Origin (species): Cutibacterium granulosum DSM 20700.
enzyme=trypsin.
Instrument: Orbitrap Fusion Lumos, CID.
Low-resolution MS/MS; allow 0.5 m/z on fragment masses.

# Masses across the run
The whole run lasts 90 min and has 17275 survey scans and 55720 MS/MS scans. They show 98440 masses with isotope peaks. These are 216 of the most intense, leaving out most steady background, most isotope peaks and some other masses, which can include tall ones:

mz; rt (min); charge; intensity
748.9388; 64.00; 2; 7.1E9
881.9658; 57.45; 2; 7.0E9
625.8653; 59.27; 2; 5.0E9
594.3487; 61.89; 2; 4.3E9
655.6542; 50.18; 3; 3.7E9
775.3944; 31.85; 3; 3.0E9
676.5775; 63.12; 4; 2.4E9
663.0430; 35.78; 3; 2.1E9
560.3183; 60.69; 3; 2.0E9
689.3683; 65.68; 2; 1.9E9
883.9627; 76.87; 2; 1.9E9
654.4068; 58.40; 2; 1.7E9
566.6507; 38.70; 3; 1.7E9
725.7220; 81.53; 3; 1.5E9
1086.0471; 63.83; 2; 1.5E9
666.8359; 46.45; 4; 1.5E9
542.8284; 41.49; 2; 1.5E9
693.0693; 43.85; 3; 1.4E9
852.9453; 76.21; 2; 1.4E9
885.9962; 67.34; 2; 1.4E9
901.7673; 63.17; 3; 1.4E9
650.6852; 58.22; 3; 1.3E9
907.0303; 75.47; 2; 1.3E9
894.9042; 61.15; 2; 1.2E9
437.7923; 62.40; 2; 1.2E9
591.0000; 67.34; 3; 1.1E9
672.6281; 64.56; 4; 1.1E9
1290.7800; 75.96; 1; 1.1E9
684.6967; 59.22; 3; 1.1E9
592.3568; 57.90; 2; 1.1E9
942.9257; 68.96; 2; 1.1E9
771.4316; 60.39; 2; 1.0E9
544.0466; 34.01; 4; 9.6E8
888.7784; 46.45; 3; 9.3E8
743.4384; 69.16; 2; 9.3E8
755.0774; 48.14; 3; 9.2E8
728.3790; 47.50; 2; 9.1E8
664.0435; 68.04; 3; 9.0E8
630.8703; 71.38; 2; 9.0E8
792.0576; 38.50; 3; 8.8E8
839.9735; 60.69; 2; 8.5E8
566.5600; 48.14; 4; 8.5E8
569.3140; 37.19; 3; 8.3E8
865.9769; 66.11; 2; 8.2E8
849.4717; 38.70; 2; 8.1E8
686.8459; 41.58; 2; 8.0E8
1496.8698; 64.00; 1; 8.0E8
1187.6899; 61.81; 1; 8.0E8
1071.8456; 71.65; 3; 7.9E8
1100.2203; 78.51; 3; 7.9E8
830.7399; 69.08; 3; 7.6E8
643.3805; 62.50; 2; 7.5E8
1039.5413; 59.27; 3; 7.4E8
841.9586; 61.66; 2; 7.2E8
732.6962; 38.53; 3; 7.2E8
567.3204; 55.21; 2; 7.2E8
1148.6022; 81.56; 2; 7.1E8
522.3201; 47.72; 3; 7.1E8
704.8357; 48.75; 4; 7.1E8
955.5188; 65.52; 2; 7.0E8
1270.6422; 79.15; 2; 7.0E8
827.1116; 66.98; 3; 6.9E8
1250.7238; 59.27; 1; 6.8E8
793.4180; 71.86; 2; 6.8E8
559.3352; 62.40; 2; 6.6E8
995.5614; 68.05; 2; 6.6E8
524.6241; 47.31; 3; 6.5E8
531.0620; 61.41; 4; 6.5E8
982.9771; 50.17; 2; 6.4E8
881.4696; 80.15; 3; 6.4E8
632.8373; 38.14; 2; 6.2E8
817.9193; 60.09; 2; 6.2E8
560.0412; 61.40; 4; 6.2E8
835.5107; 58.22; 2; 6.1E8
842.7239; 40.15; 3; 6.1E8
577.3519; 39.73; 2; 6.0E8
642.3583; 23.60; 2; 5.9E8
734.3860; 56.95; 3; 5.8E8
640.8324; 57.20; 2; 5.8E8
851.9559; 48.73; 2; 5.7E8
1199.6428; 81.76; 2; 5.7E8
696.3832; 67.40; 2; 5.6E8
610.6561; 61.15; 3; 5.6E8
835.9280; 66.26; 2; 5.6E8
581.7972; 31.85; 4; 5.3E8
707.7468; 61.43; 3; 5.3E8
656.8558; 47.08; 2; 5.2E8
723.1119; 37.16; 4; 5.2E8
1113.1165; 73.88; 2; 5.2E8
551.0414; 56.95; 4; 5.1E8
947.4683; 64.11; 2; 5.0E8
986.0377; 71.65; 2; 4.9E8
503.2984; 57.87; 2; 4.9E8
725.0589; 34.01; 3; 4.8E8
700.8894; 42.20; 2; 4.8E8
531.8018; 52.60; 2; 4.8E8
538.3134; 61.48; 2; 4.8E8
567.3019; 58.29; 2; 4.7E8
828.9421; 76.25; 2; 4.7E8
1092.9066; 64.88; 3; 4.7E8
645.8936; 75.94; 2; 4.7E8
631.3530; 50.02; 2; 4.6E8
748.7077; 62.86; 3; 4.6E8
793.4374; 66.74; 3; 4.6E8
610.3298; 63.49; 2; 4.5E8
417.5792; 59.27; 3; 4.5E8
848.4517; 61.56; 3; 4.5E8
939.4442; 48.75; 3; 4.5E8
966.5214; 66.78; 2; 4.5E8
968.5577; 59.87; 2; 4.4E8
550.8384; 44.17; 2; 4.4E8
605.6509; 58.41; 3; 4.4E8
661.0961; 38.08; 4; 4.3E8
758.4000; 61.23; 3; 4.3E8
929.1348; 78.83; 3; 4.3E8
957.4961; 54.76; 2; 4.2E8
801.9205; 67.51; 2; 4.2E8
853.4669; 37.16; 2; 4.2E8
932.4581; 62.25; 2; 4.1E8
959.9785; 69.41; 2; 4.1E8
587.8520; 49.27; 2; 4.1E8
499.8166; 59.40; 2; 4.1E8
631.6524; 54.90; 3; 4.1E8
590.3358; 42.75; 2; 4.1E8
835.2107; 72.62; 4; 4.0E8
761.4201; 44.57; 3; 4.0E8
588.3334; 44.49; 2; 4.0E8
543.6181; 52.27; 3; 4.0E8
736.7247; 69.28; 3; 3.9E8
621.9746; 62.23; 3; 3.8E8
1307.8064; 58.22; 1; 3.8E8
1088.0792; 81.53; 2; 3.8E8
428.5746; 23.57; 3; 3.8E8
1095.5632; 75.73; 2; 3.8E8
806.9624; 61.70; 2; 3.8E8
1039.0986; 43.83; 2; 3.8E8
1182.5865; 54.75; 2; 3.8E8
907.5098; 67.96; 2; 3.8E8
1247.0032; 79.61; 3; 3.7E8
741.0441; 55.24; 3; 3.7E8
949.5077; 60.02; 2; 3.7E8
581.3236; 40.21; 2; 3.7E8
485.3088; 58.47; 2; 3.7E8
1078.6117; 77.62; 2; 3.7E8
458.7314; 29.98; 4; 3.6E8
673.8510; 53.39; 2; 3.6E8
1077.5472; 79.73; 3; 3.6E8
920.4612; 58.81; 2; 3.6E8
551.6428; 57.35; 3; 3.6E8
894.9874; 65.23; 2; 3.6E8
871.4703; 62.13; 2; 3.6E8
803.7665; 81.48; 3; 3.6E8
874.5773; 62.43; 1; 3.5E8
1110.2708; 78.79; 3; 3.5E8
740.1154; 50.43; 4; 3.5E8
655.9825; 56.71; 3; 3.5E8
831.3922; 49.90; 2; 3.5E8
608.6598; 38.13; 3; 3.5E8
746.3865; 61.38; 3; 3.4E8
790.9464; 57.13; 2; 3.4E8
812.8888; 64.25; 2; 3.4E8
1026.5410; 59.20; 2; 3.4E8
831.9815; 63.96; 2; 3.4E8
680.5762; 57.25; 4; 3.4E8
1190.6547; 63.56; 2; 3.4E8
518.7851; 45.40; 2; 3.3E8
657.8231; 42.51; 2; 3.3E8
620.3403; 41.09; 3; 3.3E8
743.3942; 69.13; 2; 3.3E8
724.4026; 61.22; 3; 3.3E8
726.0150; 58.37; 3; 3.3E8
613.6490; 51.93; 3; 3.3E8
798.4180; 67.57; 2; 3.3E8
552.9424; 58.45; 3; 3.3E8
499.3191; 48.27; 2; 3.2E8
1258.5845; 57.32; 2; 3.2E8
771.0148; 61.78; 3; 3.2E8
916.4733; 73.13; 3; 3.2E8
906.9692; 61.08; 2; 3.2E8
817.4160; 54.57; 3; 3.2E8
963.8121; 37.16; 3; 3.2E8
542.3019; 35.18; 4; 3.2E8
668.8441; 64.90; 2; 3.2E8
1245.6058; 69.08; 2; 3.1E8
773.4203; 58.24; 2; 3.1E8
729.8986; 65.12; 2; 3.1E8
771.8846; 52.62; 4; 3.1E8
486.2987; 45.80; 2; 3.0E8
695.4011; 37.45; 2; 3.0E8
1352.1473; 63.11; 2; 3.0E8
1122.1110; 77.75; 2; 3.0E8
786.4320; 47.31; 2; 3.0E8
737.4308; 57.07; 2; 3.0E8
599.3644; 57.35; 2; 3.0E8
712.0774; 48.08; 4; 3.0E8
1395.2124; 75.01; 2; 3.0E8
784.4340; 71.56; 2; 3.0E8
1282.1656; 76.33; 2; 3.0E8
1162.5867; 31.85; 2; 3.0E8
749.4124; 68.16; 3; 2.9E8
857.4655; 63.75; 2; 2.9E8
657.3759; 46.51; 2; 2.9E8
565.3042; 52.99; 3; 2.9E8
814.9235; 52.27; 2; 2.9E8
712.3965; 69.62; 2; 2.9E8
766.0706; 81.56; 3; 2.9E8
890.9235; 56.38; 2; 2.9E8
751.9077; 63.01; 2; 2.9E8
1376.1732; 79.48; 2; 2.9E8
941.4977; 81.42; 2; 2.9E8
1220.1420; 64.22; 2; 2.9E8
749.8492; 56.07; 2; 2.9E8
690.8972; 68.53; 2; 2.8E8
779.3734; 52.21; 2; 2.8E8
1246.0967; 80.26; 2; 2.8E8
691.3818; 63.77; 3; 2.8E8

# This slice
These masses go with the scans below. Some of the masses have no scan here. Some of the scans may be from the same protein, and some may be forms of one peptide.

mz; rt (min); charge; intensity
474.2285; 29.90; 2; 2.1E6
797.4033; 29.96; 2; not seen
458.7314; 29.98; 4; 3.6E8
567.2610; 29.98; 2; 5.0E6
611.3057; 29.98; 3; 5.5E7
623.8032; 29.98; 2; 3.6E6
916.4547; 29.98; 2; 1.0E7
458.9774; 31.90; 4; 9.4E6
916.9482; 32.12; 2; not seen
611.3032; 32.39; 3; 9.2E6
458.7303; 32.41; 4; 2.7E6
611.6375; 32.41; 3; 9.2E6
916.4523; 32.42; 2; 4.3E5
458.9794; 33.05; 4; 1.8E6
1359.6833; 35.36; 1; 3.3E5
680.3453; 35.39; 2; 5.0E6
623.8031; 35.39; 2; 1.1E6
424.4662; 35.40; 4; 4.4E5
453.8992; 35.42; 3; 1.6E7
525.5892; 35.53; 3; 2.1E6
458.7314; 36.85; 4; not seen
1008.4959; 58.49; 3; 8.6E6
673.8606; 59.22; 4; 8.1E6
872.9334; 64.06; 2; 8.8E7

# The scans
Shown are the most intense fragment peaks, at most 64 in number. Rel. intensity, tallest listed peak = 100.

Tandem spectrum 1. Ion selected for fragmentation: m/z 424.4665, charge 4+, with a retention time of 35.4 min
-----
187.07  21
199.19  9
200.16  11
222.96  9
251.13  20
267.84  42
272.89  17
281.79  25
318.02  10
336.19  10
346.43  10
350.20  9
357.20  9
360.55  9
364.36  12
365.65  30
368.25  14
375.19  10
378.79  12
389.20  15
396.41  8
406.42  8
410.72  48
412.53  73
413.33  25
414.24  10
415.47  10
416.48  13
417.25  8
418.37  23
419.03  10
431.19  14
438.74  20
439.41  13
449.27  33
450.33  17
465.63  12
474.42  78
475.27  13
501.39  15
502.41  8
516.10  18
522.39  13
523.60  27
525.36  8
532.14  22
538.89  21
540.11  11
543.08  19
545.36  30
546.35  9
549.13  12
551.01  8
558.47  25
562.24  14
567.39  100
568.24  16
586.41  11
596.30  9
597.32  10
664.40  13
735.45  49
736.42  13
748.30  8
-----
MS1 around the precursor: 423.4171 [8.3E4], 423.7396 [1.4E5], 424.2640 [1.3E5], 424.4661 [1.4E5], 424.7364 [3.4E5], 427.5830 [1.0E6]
Rank 1: TPHLLGEAYNWHTR
Reliability: 0.99
From: Acetyl-CoA hydrolase (L860_06380, A0A9X5R3K9)
Marked peaks: 199.19 = b2, 281.79 = b5++, 336.19 = b3, 396.41 = y3-NH3, 410.72 = b8++, 431.19 = b4-H2O, 449.27 = b4, 474.42 = y7++, 538.89 = y8++, 562.24 = b5, 567.39 = y9++, 748.30 = b7

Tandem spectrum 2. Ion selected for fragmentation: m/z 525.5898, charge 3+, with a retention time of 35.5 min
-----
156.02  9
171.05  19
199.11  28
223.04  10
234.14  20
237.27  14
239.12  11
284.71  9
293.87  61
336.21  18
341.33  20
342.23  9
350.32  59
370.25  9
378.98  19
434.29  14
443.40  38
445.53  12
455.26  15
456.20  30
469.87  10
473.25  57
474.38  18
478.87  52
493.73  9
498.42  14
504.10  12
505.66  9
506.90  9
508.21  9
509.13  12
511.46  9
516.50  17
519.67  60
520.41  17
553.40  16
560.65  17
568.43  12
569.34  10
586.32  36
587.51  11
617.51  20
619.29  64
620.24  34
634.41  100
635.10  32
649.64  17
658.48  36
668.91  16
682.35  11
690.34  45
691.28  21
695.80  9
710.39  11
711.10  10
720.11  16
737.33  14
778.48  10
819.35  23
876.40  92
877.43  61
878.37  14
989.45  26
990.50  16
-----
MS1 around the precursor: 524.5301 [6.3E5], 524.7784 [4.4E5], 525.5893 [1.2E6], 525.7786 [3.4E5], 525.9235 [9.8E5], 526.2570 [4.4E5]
Rank 1: HTPHLLGEAYNWH
Reliability: 0.99
From: Acetyl-CoA hydrolase (L860_06380, A0A9X5R3K9)
Marked peaks: 156.02 = y1, 237.27 = b4++, 239.12 = b2, 293.87 = b5++, 336.21 = b3, 341.33 = b6-H2O++, 350.32 = b6++, 378.98 = b7++, 434.29 = b8-H2O++, 443.40 = b8++, 455.26 = b4-H2O, 456.20 = y3, 469.87 = b9-H2O++, 473.25 = b4, 474.38 = b4 iso1, 478.87 = b9++, 519.67 = precursor-H2O+++, 560.65 = b10++, 586.32 = b5, 587.51 = b5 iso1, 617.51 = b11++, 619.29 = y4, 620.24 = y4 iso1, 668.91 = y11++, 690.34 = y5, 691.28 = y5 iso1, 710.39 = b12++ or y12-H2O++, 819.35 = y6, 876.40 = y7, 877.43 = y7 iso1, 989.45 = y8, 990.50 = y8 iso1

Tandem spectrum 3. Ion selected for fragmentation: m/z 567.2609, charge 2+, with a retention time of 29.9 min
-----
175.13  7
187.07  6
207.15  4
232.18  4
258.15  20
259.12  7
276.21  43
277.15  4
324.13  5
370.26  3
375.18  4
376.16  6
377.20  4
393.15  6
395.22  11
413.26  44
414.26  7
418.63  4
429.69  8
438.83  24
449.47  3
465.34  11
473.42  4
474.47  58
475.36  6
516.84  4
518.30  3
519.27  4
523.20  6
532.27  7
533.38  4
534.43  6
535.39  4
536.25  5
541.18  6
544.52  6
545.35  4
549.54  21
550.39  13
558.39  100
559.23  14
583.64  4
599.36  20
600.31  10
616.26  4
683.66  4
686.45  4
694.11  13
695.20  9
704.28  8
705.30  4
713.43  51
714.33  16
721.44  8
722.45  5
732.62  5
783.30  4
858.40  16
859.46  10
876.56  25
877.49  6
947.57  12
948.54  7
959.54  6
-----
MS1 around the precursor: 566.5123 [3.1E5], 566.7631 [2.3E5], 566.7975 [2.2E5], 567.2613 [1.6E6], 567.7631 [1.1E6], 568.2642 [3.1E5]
Rank 1: GEAYNWHTR
Reliability: 0.99
From: Acetyl-CoA hydrolase (L860_06380, A0A9X5R3K9)
Marked peaks: 175.13 = y1, 187.07 = b2, 258.15 = b3, 276.21 = y2, 395.22 = y3-H2O, 413.26 = y3, 414.26 = y3 iso1, 438.83 = y6++, 465.34 = y7-H2O++, 474.47 = y7++, 518.30 = b5-NH3, 558.39 = precursor-H2O++, 599.36 = y4, 600.31 = y4 iso1, 704.28 = b6-NH3, 705.30 = b6-NH3 iso1, 713.43 = y5, 714.33 = y5 iso1, 721.44 = b6, 722.45 = b6 iso1, 858.40 = b7, 876.56 = y6, 877.49 = y6 iso1, 947.57 = y7, 948.54 = y7 iso1, 959.54 = b8

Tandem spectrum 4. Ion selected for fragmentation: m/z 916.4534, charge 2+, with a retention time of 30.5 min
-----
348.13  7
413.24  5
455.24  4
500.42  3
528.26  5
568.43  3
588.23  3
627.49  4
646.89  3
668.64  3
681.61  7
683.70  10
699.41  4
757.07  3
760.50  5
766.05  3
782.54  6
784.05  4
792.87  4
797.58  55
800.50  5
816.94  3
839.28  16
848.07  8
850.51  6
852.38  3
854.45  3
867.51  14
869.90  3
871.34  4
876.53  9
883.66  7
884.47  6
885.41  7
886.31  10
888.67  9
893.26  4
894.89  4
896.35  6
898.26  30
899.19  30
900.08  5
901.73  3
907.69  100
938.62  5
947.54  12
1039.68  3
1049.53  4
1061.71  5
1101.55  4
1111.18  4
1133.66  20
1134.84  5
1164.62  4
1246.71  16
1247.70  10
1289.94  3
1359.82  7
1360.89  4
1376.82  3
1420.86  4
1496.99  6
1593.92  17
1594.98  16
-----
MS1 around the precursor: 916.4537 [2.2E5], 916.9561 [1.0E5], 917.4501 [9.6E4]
Against scan 2, the neutral mass is about 257.14 Da heavier. Shifted by that mass: that scan's y1 to 413.24 (y3 here), y4 to 876.53 (y6 here), y5 to 947.54 (y7 here), y7 to 1133.66 (y9 here), y8 to 1246.71 (y10 here).
Rank 1: HTPHLLGEAYNWHTR
Reliability: 0.99
From: Acetyl-CoA hydrolase (L860_06380, A0A9X5R3K9)
Marked peaks: 413.24 = y3, 455.24 = b4-H2O, 568.43 = b5-H2O, 681.61 = b6-H2O, 699.41 = b6, 797.58 = y13++, 839.28 = y14-H2O++, 848.07 = y14++, 867.51 = b8-H2O, 876.53 = y6, 907.69 = precursor-H2O++, 938.62 = b9-H2O, 947.54 = y7, 1133.66 = y9, 1134.84 = y9 iso1, 1246.71 = y10, 1247.70 = y10 iso1, 1359.82 = y11, 1360.89 = y11 iso1, 1496.99 = y12, 1593.92 = y13, 1594.98 = y13 iso1

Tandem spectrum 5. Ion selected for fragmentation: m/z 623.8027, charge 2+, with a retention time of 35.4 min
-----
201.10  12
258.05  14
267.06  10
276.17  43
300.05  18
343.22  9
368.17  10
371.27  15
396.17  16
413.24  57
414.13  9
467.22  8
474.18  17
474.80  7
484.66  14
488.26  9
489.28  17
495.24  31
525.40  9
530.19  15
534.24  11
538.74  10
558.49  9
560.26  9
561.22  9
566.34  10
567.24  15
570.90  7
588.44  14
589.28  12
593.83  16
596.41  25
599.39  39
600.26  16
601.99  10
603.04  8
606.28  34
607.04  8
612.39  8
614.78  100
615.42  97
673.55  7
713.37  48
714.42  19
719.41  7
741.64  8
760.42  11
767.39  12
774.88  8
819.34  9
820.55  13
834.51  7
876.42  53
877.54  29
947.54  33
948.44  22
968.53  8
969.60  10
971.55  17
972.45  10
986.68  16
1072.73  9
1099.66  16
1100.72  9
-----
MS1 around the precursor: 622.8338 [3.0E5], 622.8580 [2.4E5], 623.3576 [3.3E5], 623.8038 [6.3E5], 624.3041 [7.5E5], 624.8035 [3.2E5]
Relative to scan 3, this peptide measures about 113.08 Da heavier. Shared peaks include that scan's y2, y3, y4, y5, y6 and y7. Moved by the same mass: scan 3's b2 to 300.05 (b3 here), b3 to 371.27 (b4 here), b6 to 834.51 (b7 here), b7 to 971.55 (b8 here).
Rank 1: LGEAYNWHTR
Reliability: 0.99
From: Acetyl-CoA hydrolase (L860_06380, A0A9X5R3K9)
Marked peaks: 276.17 = y2, 300.05 = b3, 343.22 = a4, 371.27 = b4, 396.17 = y3-NH3, 413.24 = y3, 414.13 = y3 iso1, 534.24 = b5, 538.74 = y8++, 567.24 = y9++, 599.39 = y4, 600.26 = y4 iso1, 614.78 = precursor-H2O++, 713.37 = y5, 714.42 = y5 iso1, 834.51 = b7, 876.42 = y6, 877.54 = y6 iso1, 947.54 = y7, 948.44 = y7 iso1, 971.55 = b8, 972.45 = b8 iso1

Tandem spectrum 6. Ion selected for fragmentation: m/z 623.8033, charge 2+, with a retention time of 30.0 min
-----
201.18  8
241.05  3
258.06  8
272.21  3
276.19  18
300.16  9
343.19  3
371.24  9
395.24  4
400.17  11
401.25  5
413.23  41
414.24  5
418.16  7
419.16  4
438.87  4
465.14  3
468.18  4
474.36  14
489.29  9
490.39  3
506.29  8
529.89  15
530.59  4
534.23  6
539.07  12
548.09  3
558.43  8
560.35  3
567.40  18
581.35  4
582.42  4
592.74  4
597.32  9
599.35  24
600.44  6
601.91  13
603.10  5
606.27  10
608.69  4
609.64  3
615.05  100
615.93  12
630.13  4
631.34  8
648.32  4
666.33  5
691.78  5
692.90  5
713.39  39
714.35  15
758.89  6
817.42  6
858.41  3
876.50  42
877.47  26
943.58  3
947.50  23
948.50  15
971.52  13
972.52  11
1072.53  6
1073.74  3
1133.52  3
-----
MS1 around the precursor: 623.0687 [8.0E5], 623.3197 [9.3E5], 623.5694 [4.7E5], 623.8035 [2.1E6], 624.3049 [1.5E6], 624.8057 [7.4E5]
The same precursor as scan 5, but 5 min earlier. Recurring here: that scan's y2, y3, y4, y5, y6, y7, y8++ and y9++.
Rank 1: LGEAYNWHTR
Reliability: 0.99
From: Acetyl-CoA hydrolase (L860_06380, A0A9X5R3K9)
Marked peaks: 272.21 = a3, 276.19 = y2, 300.16 = b3, 343.19 = a4, 371.24 = b4, 395.24 = y3-H2O, 413.23 = y3, 414.24 = y3 iso1, 438.87 = y6++, 474.36 = y7++, 506.29 = a5, 529.89 = y8-H2O++, 534.23 = b5, 539.07 = y8++, 558.43 = y9-H2O++, 567.40 = y9++, 581.35 = y4-H2O, 599.35 = y4, 600.44 = y4 iso1, 615.05 = precursor-H2O++, 631.34 = b6-NH3, 648.32 = b6, 713.39 = y5, 714.35 = y5 iso1, 817.42 = b7-NH3, 858.41 = y6-H2O, 876.50 = y6, 877.47 = y6 iso1, 947.50 = y7, 948.50 = y7 iso1, 971.52 = b8, 1072.53 = b9, 1133.52 = y9

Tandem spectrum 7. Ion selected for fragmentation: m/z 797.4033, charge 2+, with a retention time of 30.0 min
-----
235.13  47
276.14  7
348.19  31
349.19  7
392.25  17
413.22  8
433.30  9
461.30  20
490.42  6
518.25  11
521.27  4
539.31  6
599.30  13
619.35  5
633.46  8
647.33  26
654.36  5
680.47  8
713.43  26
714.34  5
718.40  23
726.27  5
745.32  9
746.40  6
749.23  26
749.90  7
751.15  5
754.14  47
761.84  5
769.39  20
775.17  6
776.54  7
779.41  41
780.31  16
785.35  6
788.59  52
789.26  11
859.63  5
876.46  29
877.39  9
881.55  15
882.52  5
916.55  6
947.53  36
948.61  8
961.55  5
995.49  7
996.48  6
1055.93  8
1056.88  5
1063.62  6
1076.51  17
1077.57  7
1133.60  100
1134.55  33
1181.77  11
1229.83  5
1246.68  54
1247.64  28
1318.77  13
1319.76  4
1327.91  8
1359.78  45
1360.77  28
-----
Relative to scan 1, the neutral mass is about 101.04 Da lighter. Moved by the same mass: scan 1's b3 to 235.13 (b2 here), b4 to 348.19 (b3 here), b5 to 461.30 (b4 here), b7 to 647.33 (b6 here).
Rank 1: PHLLGEAYNWHTR
Reliability: 0.99
From: Acetyl-CoA hydrolase (L860_06380, A0A9X5R3K9)
Marked peaks: 235.13 = b2, 276.14 = y2, 348.19 = b3, 413.22 = y3, 433.30 = a4, 461.30 = b4, 490.42 = a5, 518.25 = b5, 599.30 = y4, 619.35 = a6, 647.33 = b6, 680.47 = y11++, 713.43 = y5, 714.34 = y5 iso1, 718.40 = b7, 749.23 = y12++, 788.59 = precursor-H2O++, 789.26 = precursor-NH3++, 876.46 = y6, 877.39 = y6 iso1, 881.55 = b8, 882.52 = b8 iso1, 947.53 = y7, 948.61 = y7 iso1, 995.49 = b9, 1076.51 = y8, 1077.57 = y8 iso1, 1133.60 = y9, 1134.55 = y9 iso1, 1181.77 = b10, 1246.68 = y10, 1247.64 = y10 iso1, 1318.77 = b11, 1319.76 = b11 iso1, 1359.78 = y11, 1360.77 = y11 iso1

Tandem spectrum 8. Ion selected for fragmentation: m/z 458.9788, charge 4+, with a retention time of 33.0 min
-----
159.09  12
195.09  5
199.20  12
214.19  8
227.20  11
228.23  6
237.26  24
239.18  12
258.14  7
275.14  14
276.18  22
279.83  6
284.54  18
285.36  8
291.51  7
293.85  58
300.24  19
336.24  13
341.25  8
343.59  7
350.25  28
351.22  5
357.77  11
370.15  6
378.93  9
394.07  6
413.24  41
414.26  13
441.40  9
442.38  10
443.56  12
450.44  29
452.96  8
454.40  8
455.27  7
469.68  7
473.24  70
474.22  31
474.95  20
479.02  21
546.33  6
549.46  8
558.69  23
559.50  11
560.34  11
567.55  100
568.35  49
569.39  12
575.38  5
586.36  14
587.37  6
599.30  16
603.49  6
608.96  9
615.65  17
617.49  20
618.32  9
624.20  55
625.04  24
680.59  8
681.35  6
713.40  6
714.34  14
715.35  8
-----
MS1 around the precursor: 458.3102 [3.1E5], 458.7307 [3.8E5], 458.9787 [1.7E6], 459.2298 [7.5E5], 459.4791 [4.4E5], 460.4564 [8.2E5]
Against scan 7, this peptide measures about 239.09 Da heavier. Recurring here: scan 7's y2, y3 and y4.
Rank 1: HTPHLLGEAYN[+0.9840]WHTR
Reliability: 0.90
Other candidates: HTPHLLGEAYNWHTR with an M+1 precursor - 0.05
The extra dalton could be deamidation or an isotope peak.
From: Acetyl-CoA hydrolase (L860_06380, A0A9X5R3K9)
Marked peaks (best match): 159.09 = immonium W, 237.26 = b4++, 239.18 = b2, 258.14 = y2-H2O, 276.18 = y2, 293.85 = b5++, 300.24 = y4++, 336.24 = b3, 350.25 = b6++, 357.77 = y5++, 378.93 = b7++ or y9+++, 413.24 = y3, 414.26 = y3 iso1, 443.56 = b8++, 473.24 = b4, 474.95 = y7++, 479.02 = b9++, 560.34 = b10++, 567.55 = y9++, 586.36 = b5, 587.37 = b5 iso1, 599.30 = y4, 608.96 = b11-H2O++, 624.20 = y10++, 714.34 = y5, 715.35 = y5 iso1

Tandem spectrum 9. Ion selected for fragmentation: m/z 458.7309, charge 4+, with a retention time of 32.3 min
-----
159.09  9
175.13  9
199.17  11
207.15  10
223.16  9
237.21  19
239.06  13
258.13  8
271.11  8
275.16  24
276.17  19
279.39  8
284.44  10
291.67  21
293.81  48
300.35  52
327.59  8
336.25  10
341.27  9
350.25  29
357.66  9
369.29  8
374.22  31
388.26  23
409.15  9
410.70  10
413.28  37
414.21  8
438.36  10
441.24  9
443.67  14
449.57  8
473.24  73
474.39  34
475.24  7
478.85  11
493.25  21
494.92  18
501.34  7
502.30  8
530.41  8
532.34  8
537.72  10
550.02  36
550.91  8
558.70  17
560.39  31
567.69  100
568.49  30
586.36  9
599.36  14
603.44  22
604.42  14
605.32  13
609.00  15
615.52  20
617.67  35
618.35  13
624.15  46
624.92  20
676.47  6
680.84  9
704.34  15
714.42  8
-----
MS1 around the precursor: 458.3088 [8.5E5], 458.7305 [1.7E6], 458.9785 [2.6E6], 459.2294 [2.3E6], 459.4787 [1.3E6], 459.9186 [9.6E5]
Against scan 8, the neutral mass is about 0.99 Da lighter. The peaks in common include scan 8's b6++, b9++, b10++, y3, y4, y4++, y9++ and y10++.
Rank 1: HTPHLLGEAYNWHTR
Reliability: 0.99
From: Acetyl-CoA hydrolase (L860_06380, A0A9X5R3K9)
Marked peaks: 159.09 = immonium W, 175.13 = y1, 237.21 = b4++, 239.06 = b2, 258.13 = y2-H2O, 293.81 = b5++, 300.35 = y4++, 336.25 = b3, 350.25 = b6++, 374.22 = b10+++, 413.28 = y3, 414.21 = y3 iso1, 473.24 = b4, 478.85 = b9++, 560.39 = b10++, 567.69 = y9++, 586.36 = b5, 599.36 = y4, 617.67 = b11++, 624.15 = y10++

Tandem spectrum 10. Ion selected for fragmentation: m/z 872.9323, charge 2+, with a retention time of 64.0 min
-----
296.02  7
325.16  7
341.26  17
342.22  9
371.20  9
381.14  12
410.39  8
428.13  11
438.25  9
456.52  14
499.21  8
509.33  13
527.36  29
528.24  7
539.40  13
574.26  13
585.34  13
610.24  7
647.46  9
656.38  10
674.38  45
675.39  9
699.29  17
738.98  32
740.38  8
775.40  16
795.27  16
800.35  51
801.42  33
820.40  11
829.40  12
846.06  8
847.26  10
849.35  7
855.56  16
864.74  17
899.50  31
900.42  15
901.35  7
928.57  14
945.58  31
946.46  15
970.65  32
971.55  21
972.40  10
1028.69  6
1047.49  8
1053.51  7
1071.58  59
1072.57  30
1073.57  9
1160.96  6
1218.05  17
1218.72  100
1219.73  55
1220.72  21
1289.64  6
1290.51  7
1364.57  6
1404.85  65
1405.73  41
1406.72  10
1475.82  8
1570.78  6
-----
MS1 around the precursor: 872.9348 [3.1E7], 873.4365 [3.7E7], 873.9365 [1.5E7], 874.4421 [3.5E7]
Rank 1: not identified

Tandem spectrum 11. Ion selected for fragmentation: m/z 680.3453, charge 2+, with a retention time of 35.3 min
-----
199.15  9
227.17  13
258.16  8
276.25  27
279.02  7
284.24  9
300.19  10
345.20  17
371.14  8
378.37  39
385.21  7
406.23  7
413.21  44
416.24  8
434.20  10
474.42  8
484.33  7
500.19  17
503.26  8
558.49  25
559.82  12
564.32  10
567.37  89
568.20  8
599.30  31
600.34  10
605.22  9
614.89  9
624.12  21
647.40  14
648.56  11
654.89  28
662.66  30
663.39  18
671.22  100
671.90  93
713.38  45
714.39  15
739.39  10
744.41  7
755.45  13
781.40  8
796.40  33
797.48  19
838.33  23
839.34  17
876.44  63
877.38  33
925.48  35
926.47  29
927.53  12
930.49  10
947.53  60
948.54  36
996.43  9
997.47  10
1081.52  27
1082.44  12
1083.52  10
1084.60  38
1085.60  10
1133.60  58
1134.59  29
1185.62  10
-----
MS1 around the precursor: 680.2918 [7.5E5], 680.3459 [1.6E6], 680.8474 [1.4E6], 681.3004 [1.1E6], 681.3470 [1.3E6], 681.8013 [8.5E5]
Compared with scan 6, the neutral mass is about 113.08 Da heavier. The peaks in common include that scan's y2, y4, y5, y6, y7, y7++, y9 and y9++. Shifted by that mass: scan 6's b4 to 484.33 (b5 here), b5 to 647.40 (b6 here), b8 to 1084.60 (b9 here), b9 to 1185.62 (b10 here).
Rank 1: LLGEAYNWHTR
Reliability: 0.99
From: Acetyl-CoA hydrolase (L860_06380, A0A9X5R3K9)
Marked peaks: 199.15 = a2, 227.17 = b2, 258.16 = y2-H2O, 276.25 = y2, 284.24 = b3, 385.21 = a4, 413.21 = y3 or b4, 474.42 = y7++, 484.33 = b5, 558.49 = y9-H2O++, 567.37 = y9++, 599.30 = y4, 600.34 = y4 iso1, 624.12 = y10++, 647.40 = b6, 671.22 = precursor-H2O++, 713.38 = y5, 714.39 = y5 iso1, 744.41 = b7-NH3, 876.44 = y6, 877.38 = y6 iso1, 930.49 = b8-NH3 or y7-NH3, 947.53 = y7, 948.54 = y7 iso1, 1084.60 = b9, 1085.60 = b9 iso1, 1133.60 = y9, 1134.59 = y9 iso1, 1185.62 = b10

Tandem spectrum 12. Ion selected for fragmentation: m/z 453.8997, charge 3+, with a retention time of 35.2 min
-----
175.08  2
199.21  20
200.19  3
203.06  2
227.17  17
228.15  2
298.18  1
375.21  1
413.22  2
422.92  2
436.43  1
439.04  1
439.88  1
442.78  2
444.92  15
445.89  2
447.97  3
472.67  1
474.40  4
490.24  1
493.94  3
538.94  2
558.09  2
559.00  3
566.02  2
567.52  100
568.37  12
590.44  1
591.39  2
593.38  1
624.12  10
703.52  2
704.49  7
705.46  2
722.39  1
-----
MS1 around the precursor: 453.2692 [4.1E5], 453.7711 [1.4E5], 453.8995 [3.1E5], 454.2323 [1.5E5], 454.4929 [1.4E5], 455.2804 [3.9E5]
The same neutral mass as scan 11, at another charge and at about the same time. Shared peaks include that scan's b2, y9++ and y10++.
Rank 1: LLGEAYNWHTR
Reliability: 0.99
From: Acetyl-CoA hydrolase (L860_06380, A0A9X5R3K9)
Marked peaks: 199.21 = a2, 227.17 = b2, 447.97 = precursor-H2O+++, 567.52 = y9++, 624.12 = y10++

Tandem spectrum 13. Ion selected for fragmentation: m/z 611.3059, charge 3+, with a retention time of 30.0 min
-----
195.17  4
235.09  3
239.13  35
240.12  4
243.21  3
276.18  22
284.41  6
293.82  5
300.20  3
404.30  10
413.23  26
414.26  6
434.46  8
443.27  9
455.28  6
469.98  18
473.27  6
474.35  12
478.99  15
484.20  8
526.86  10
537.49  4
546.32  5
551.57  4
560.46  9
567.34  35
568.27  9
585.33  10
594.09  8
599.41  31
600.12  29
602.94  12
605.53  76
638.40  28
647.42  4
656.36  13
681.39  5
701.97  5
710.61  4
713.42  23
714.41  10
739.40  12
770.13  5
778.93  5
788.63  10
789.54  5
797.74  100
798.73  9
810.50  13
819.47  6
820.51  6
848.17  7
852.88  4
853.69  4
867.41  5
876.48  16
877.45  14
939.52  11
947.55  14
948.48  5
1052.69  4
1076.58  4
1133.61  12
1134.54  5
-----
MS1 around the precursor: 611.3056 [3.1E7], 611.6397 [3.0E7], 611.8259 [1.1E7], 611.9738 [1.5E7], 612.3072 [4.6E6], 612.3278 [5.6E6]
Same neutral mass as scan 9, in a different charge state, but 2 min earlier. The peaks in common include scan 9's b4, b5++, b9++, b10++, y3, y4, y4++ and y9++.
Rank 1: HTPHLLGEAYNWHTR
Reliability: 0.99
From: Acetyl-CoA hydrolase (L860_06380, A0A9X5R3K9)
Marked peaks: 239.13 = b2, 276.18 = y2, 293.82 = b5++, 300.20 = y4++, 413.23 = y3, 414.26 = y3 iso1, 443.27 = b8++, 455.28 = b4-H2O, 469.98 = b9-H2O++, 473.27 = b4, 474.35 = y7++, 478.99 = b9++, 560.46 = b10++, 567.34 = y9++, 599.41 = y4, 605.53 = precursor-H2O+++, 681.39 = b6-H2O, 710.61 = b12++, 713.42 = y5, 714.41 = y5 iso1, 778.93 = b13++, 788.63 = y13-H2O++, 797.74 = y13++, 820.51 = b14-H2O++, 848.17 = y14++, 876.48 = y6, 947.55 = y7, 948.48 = y7 iso1, 1076.58 = y8, 1133.61 = y9, 1134.54 = y9 iso1

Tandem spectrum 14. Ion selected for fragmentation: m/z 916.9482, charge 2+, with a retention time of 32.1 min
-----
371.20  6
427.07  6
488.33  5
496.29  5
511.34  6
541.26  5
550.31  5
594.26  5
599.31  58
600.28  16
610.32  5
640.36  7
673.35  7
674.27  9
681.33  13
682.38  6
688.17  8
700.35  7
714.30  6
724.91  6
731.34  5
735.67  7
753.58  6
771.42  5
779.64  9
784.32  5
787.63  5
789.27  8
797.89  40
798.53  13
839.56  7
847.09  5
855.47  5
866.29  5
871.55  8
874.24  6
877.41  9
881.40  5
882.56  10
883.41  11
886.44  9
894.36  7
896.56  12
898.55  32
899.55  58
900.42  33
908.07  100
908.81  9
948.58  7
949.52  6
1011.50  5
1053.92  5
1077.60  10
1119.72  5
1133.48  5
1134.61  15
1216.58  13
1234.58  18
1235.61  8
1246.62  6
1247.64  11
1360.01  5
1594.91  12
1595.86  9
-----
Against scan 2, the neutral mass is about 258.13 Da heavier. Moved by the same mass: that scan's y3 to 714.30 (y5 here), y4 to 877.41 (y6 here), y5 to 948.58 (y7 here), y6 to 1077.60 (y8 here), y7 to 1134.61 (y9 here).
Rank 1: HTPHLLGEAYN[+0.9840]WHTR
Reliability: 0.99
From: Acetyl-CoA hydrolase (L860_06380, A0A9X5R3K9)
Marked peaks: 599.31 = y4, 600.28 = y4 iso1, 681.33 = b6-H2O or y11++, 714.30 = y5, 779.64 = b13++, 797.89 = y13++, 877.41 = y6, 908.07 = precursor-H2O++, 908.81 = precursor-NH3++, 948.58 = y7, 1077.60 = y8, 1119.72 = b10, 1134.61 = y9, 1216.58 = b11-H2O, 1234.58 = b11, 1235.61 = b11 iso1, 1247.64 = y10, 1594.91 = y13, 1595.86 = y13 iso1

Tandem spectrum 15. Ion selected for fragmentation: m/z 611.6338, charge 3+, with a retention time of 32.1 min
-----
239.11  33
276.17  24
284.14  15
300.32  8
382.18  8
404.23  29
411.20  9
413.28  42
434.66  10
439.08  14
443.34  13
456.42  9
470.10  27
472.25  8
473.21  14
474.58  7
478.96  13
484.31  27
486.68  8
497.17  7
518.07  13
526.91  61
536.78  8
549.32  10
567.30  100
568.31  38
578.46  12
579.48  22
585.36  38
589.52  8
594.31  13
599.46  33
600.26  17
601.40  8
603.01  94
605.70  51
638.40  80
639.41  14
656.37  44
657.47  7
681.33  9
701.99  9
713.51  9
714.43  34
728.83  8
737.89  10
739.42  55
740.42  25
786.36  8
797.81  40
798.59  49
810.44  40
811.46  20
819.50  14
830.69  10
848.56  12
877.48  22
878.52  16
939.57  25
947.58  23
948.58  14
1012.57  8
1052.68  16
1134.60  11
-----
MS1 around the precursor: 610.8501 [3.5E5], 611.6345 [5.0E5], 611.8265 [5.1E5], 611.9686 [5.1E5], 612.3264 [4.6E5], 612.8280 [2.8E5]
The same neutral mass as scan 14, in a different charge state and at about the same time. Recurring here: scan 14's y4, y5, y6, y9 and y13++.
Rank 1: HTPHLLGEAYN[+0.9840]WHTR
Reliability: 0.95
From: Acetyl-CoA hydrolase (L860_06380, A0A9X5R3K9)
Marked peaks: 239.11 = b2, 276.17 = y2, 300.32 = y4++, 413.28 = y3, 443.34 = b8++, 473.21 = b4, 478.96 = b9++, 599.46 = y4, 600.26 = y4 iso1, 605.70 = precursor-H2O+++, 681.33 = y11++ or b6-H2O, 701.99 = b12-H2O++, 714.43 = y5, 797.81 = y13++, 848.56 = y14++, 877.48 = y6, 878.52 = y6 iso1, 1134.60 = y9

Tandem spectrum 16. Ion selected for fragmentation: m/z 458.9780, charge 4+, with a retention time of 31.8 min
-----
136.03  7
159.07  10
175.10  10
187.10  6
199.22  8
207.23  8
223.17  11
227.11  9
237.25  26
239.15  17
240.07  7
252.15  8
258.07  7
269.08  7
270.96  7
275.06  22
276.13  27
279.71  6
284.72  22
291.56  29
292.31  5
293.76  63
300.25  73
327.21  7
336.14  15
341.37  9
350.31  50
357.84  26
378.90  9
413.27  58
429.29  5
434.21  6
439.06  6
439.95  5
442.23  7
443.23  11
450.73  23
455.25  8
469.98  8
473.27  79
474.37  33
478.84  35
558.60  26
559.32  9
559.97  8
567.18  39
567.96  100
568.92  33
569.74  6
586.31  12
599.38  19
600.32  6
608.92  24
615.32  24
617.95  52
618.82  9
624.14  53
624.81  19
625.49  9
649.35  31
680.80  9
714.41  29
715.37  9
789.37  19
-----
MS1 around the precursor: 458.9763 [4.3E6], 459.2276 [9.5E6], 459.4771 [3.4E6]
Same precursor as scan 8. The peaks in common include scan 8's y2, y3, y4, y4++, y5, y5++, y9++ and y10++.
Rank 1: HTPHLLGEAYN[+0.9840]WHTR
Reliability: 0.99
From: Acetyl-CoA hydrolase (L860_06380, A0A9X5R3K9)
Marked peaks: 136.03 = immonium Y, 159.07 = immonium W, 175.10 = y1, 207.23 = y3++, 237.25 = b4++, 239.15 = b2, 276.13 = y2, 293.76 = b5++, 300.25 = y4++, 336.14 = b3, 350.31 = b6++, 357.84 = y5++, 378.90 = b7++, 413.27 = y3, 443.23 = b8++, 455.25 = b4-H2O, 473.27 = b4, 474.37 = b4 iso1, 478.84 = b9++, 567.96 = y9++, 586.31 = b5, 599.38 = y4, 600.32 = y4 iso1, 608.92 = b11-H2O++, 617.95 = b11++, 624.14 = y10++, 680.80 = y11++, 714.41 = y5, 715.37 = y5 iso1

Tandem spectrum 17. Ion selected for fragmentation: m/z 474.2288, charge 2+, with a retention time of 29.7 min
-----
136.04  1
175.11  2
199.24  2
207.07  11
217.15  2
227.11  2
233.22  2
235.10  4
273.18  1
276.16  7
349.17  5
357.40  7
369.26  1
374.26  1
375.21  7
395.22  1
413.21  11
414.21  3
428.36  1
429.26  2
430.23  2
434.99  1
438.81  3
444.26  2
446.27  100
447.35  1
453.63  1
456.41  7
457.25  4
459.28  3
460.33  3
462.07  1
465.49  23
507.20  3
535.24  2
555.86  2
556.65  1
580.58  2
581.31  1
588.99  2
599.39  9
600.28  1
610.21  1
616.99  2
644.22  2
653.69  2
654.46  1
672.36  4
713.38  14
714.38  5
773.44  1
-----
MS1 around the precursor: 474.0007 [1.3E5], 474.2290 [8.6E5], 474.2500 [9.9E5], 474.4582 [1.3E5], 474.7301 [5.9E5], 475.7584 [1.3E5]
Compared with scan 3, this peptide measures about 186.06 Da lighter. Shared peaks include that scan's y2, y3, y4, y5 and y6++. Shifted by that mass: scan 3's b7 to 672.36 (b5 here).
Rank 1: AYNWHTR
Reliability: 0.99
From: Acetyl-CoA hydrolase (L860_06380, A0A9X5R3K9)
Marked peaks: 207.07 = a2, 235.10 = b2, 276.16 = y2, 349.17 = b3, 357.40 = y5++, 413.21 = y3, 414.21 = y3 iso1, 438.81 = y6++, 465.49 = precursor-H2O++, 507.20 = a4, 599.39 = y4, 600.28 = y4 iso1, 644.22 = a5, 672.36 = b5, 713.38 = y5, 714.38 = y5 iso1

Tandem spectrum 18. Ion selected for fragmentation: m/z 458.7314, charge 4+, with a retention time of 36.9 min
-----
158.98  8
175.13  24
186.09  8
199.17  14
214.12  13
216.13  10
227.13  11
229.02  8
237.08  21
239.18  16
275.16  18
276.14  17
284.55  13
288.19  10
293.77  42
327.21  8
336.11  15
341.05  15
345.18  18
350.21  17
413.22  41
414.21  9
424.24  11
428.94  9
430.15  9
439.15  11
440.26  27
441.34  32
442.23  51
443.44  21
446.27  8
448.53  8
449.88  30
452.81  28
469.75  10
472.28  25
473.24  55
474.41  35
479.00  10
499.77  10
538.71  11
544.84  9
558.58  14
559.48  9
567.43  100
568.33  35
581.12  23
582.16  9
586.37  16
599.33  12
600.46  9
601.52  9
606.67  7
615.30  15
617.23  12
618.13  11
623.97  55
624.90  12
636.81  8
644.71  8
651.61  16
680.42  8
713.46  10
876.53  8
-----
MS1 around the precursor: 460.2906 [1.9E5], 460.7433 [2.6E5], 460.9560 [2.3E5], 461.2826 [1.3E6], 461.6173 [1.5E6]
The same neutral mass as scan 13, in a different charge state, but 7 min later. Shared peaks include scan 13's b5++, b9++, y2, y3, y4, y5, y6 and y9++.
Rank 1: HTPHLLGEAYNWHTR
Reliability: 0.99
From: Acetyl-CoA hydrolase (L860_06380, A0A9X5R3K9)
Marked peaks: 158.98 = immonium W, 175.13 = y1, 237.08 = b4++, 239.18 = b2, 276.14 = y2, 293.77 = b5++, 336.11 = b3, 350.21 = b6++, 413.22 = y3, 414.21 = y3 iso1, 473.24 = b4, 479.00 = b9++, 538.71 = y8++, 567.43 = y9++, 586.37 = b5, 599.33 = y4, 617.23 = b11++, 623.97 = y10++, 680.42 = y11++, 713.46 = y5, 876.53 = y6

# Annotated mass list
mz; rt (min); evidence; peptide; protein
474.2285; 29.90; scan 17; AYNWHTR; Acetyl-CoA hydrolase (A0A9X5R3K9)
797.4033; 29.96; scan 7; PHLLGEAYNWHTR; Acetyl-CoA hydrolase (A0A9X5R3K9)
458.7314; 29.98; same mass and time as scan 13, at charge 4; HTPHLLGEAYNWHTR; Acetyl-CoA hydrolase (A0A9X5R3K9)
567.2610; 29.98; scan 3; GEAYNWHTR; Acetyl-CoA hydrolase (A0A9X5R3K9)
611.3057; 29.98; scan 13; HTPHLLGEAYNWHTR; Acetyl-CoA hydrolase (A0A9X5R3K9)
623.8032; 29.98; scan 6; LGEAYNWHTR; Acetyl-CoA hydrolase (A0A9X5R3K9)
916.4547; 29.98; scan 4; HTPHLLGEAYNWHTR; Acetyl-CoA hydrolase (A0A9X5R3K9)
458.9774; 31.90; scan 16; HTPHLLGEAYN[+0.9840]WHTR; Acetyl-CoA hydrolase (A0A9X5R3K9)
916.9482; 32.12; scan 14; HTPHLLGEAYN[+0.9840]WHTR; Acetyl-CoA hydrolase (A0A9X5R3K9)
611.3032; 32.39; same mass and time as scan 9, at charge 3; HTPHLLGEAYNWHTR; Acetyl-CoA hydrolase (A0A9X5R3K9)
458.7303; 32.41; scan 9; HTPHLLGEAYNWHTR; Acetyl-CoA hydrolase (A0A9X5R3K9)
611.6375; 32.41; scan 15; HTPHLLGEAYN[+0.9840]WHTR; Acetyl-CoA hydrolase (A0A9X5R3K9)
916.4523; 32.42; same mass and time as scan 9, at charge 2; HTPHLLGEAYNWHTR; Acetyl-CoA hydrolase (A0A9X5R3K9)
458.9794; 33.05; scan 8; HTPHLLGEAYN[+0.9840]WHTR; Acetyl-CoA hydrolase (A0A9X5R3K9)
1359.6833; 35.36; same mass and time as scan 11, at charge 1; LLGEAYNWHTR; Acetyl-CoA hydrolase (A0A9X5R3K9)
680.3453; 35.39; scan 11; LLGEAYNWHTR; Acetyl-CoA hydrolase (A0A9X5R3K9)
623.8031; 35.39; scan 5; LGEAYNWHTR; Acetyl-CoA hydrolase (A0A9X5R3K9)
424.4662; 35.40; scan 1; TPHLLGEAYNWHTR; Acetyl-CoA hydrolase (A0A9X5R3K9)
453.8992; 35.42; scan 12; LLGEAYNWHTR; Acetyl-CoA hydrolase (A0A9X5R3K9)
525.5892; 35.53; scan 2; HTPHLLGEAYNWH; Acetyl-CoA hydrolase (A0A9X5R3K9)
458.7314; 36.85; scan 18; HTPHLLGEAYNWHTR; Acetyl-CoA hydrolase (A0A9X5R3K9)
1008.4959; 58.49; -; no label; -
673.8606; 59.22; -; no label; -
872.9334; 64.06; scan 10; no label; -

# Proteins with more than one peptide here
- Scans 1, 2, 3, 4, 5, 6, 7, 8, 9, 11, 12, 13, 14, 15, 16, 17 and 18: 8 peptides of Acetyl-CoA hydrolase (L860_06380, A0A9X5R3K9). These scans cover residues 480-494 of its 504 residues.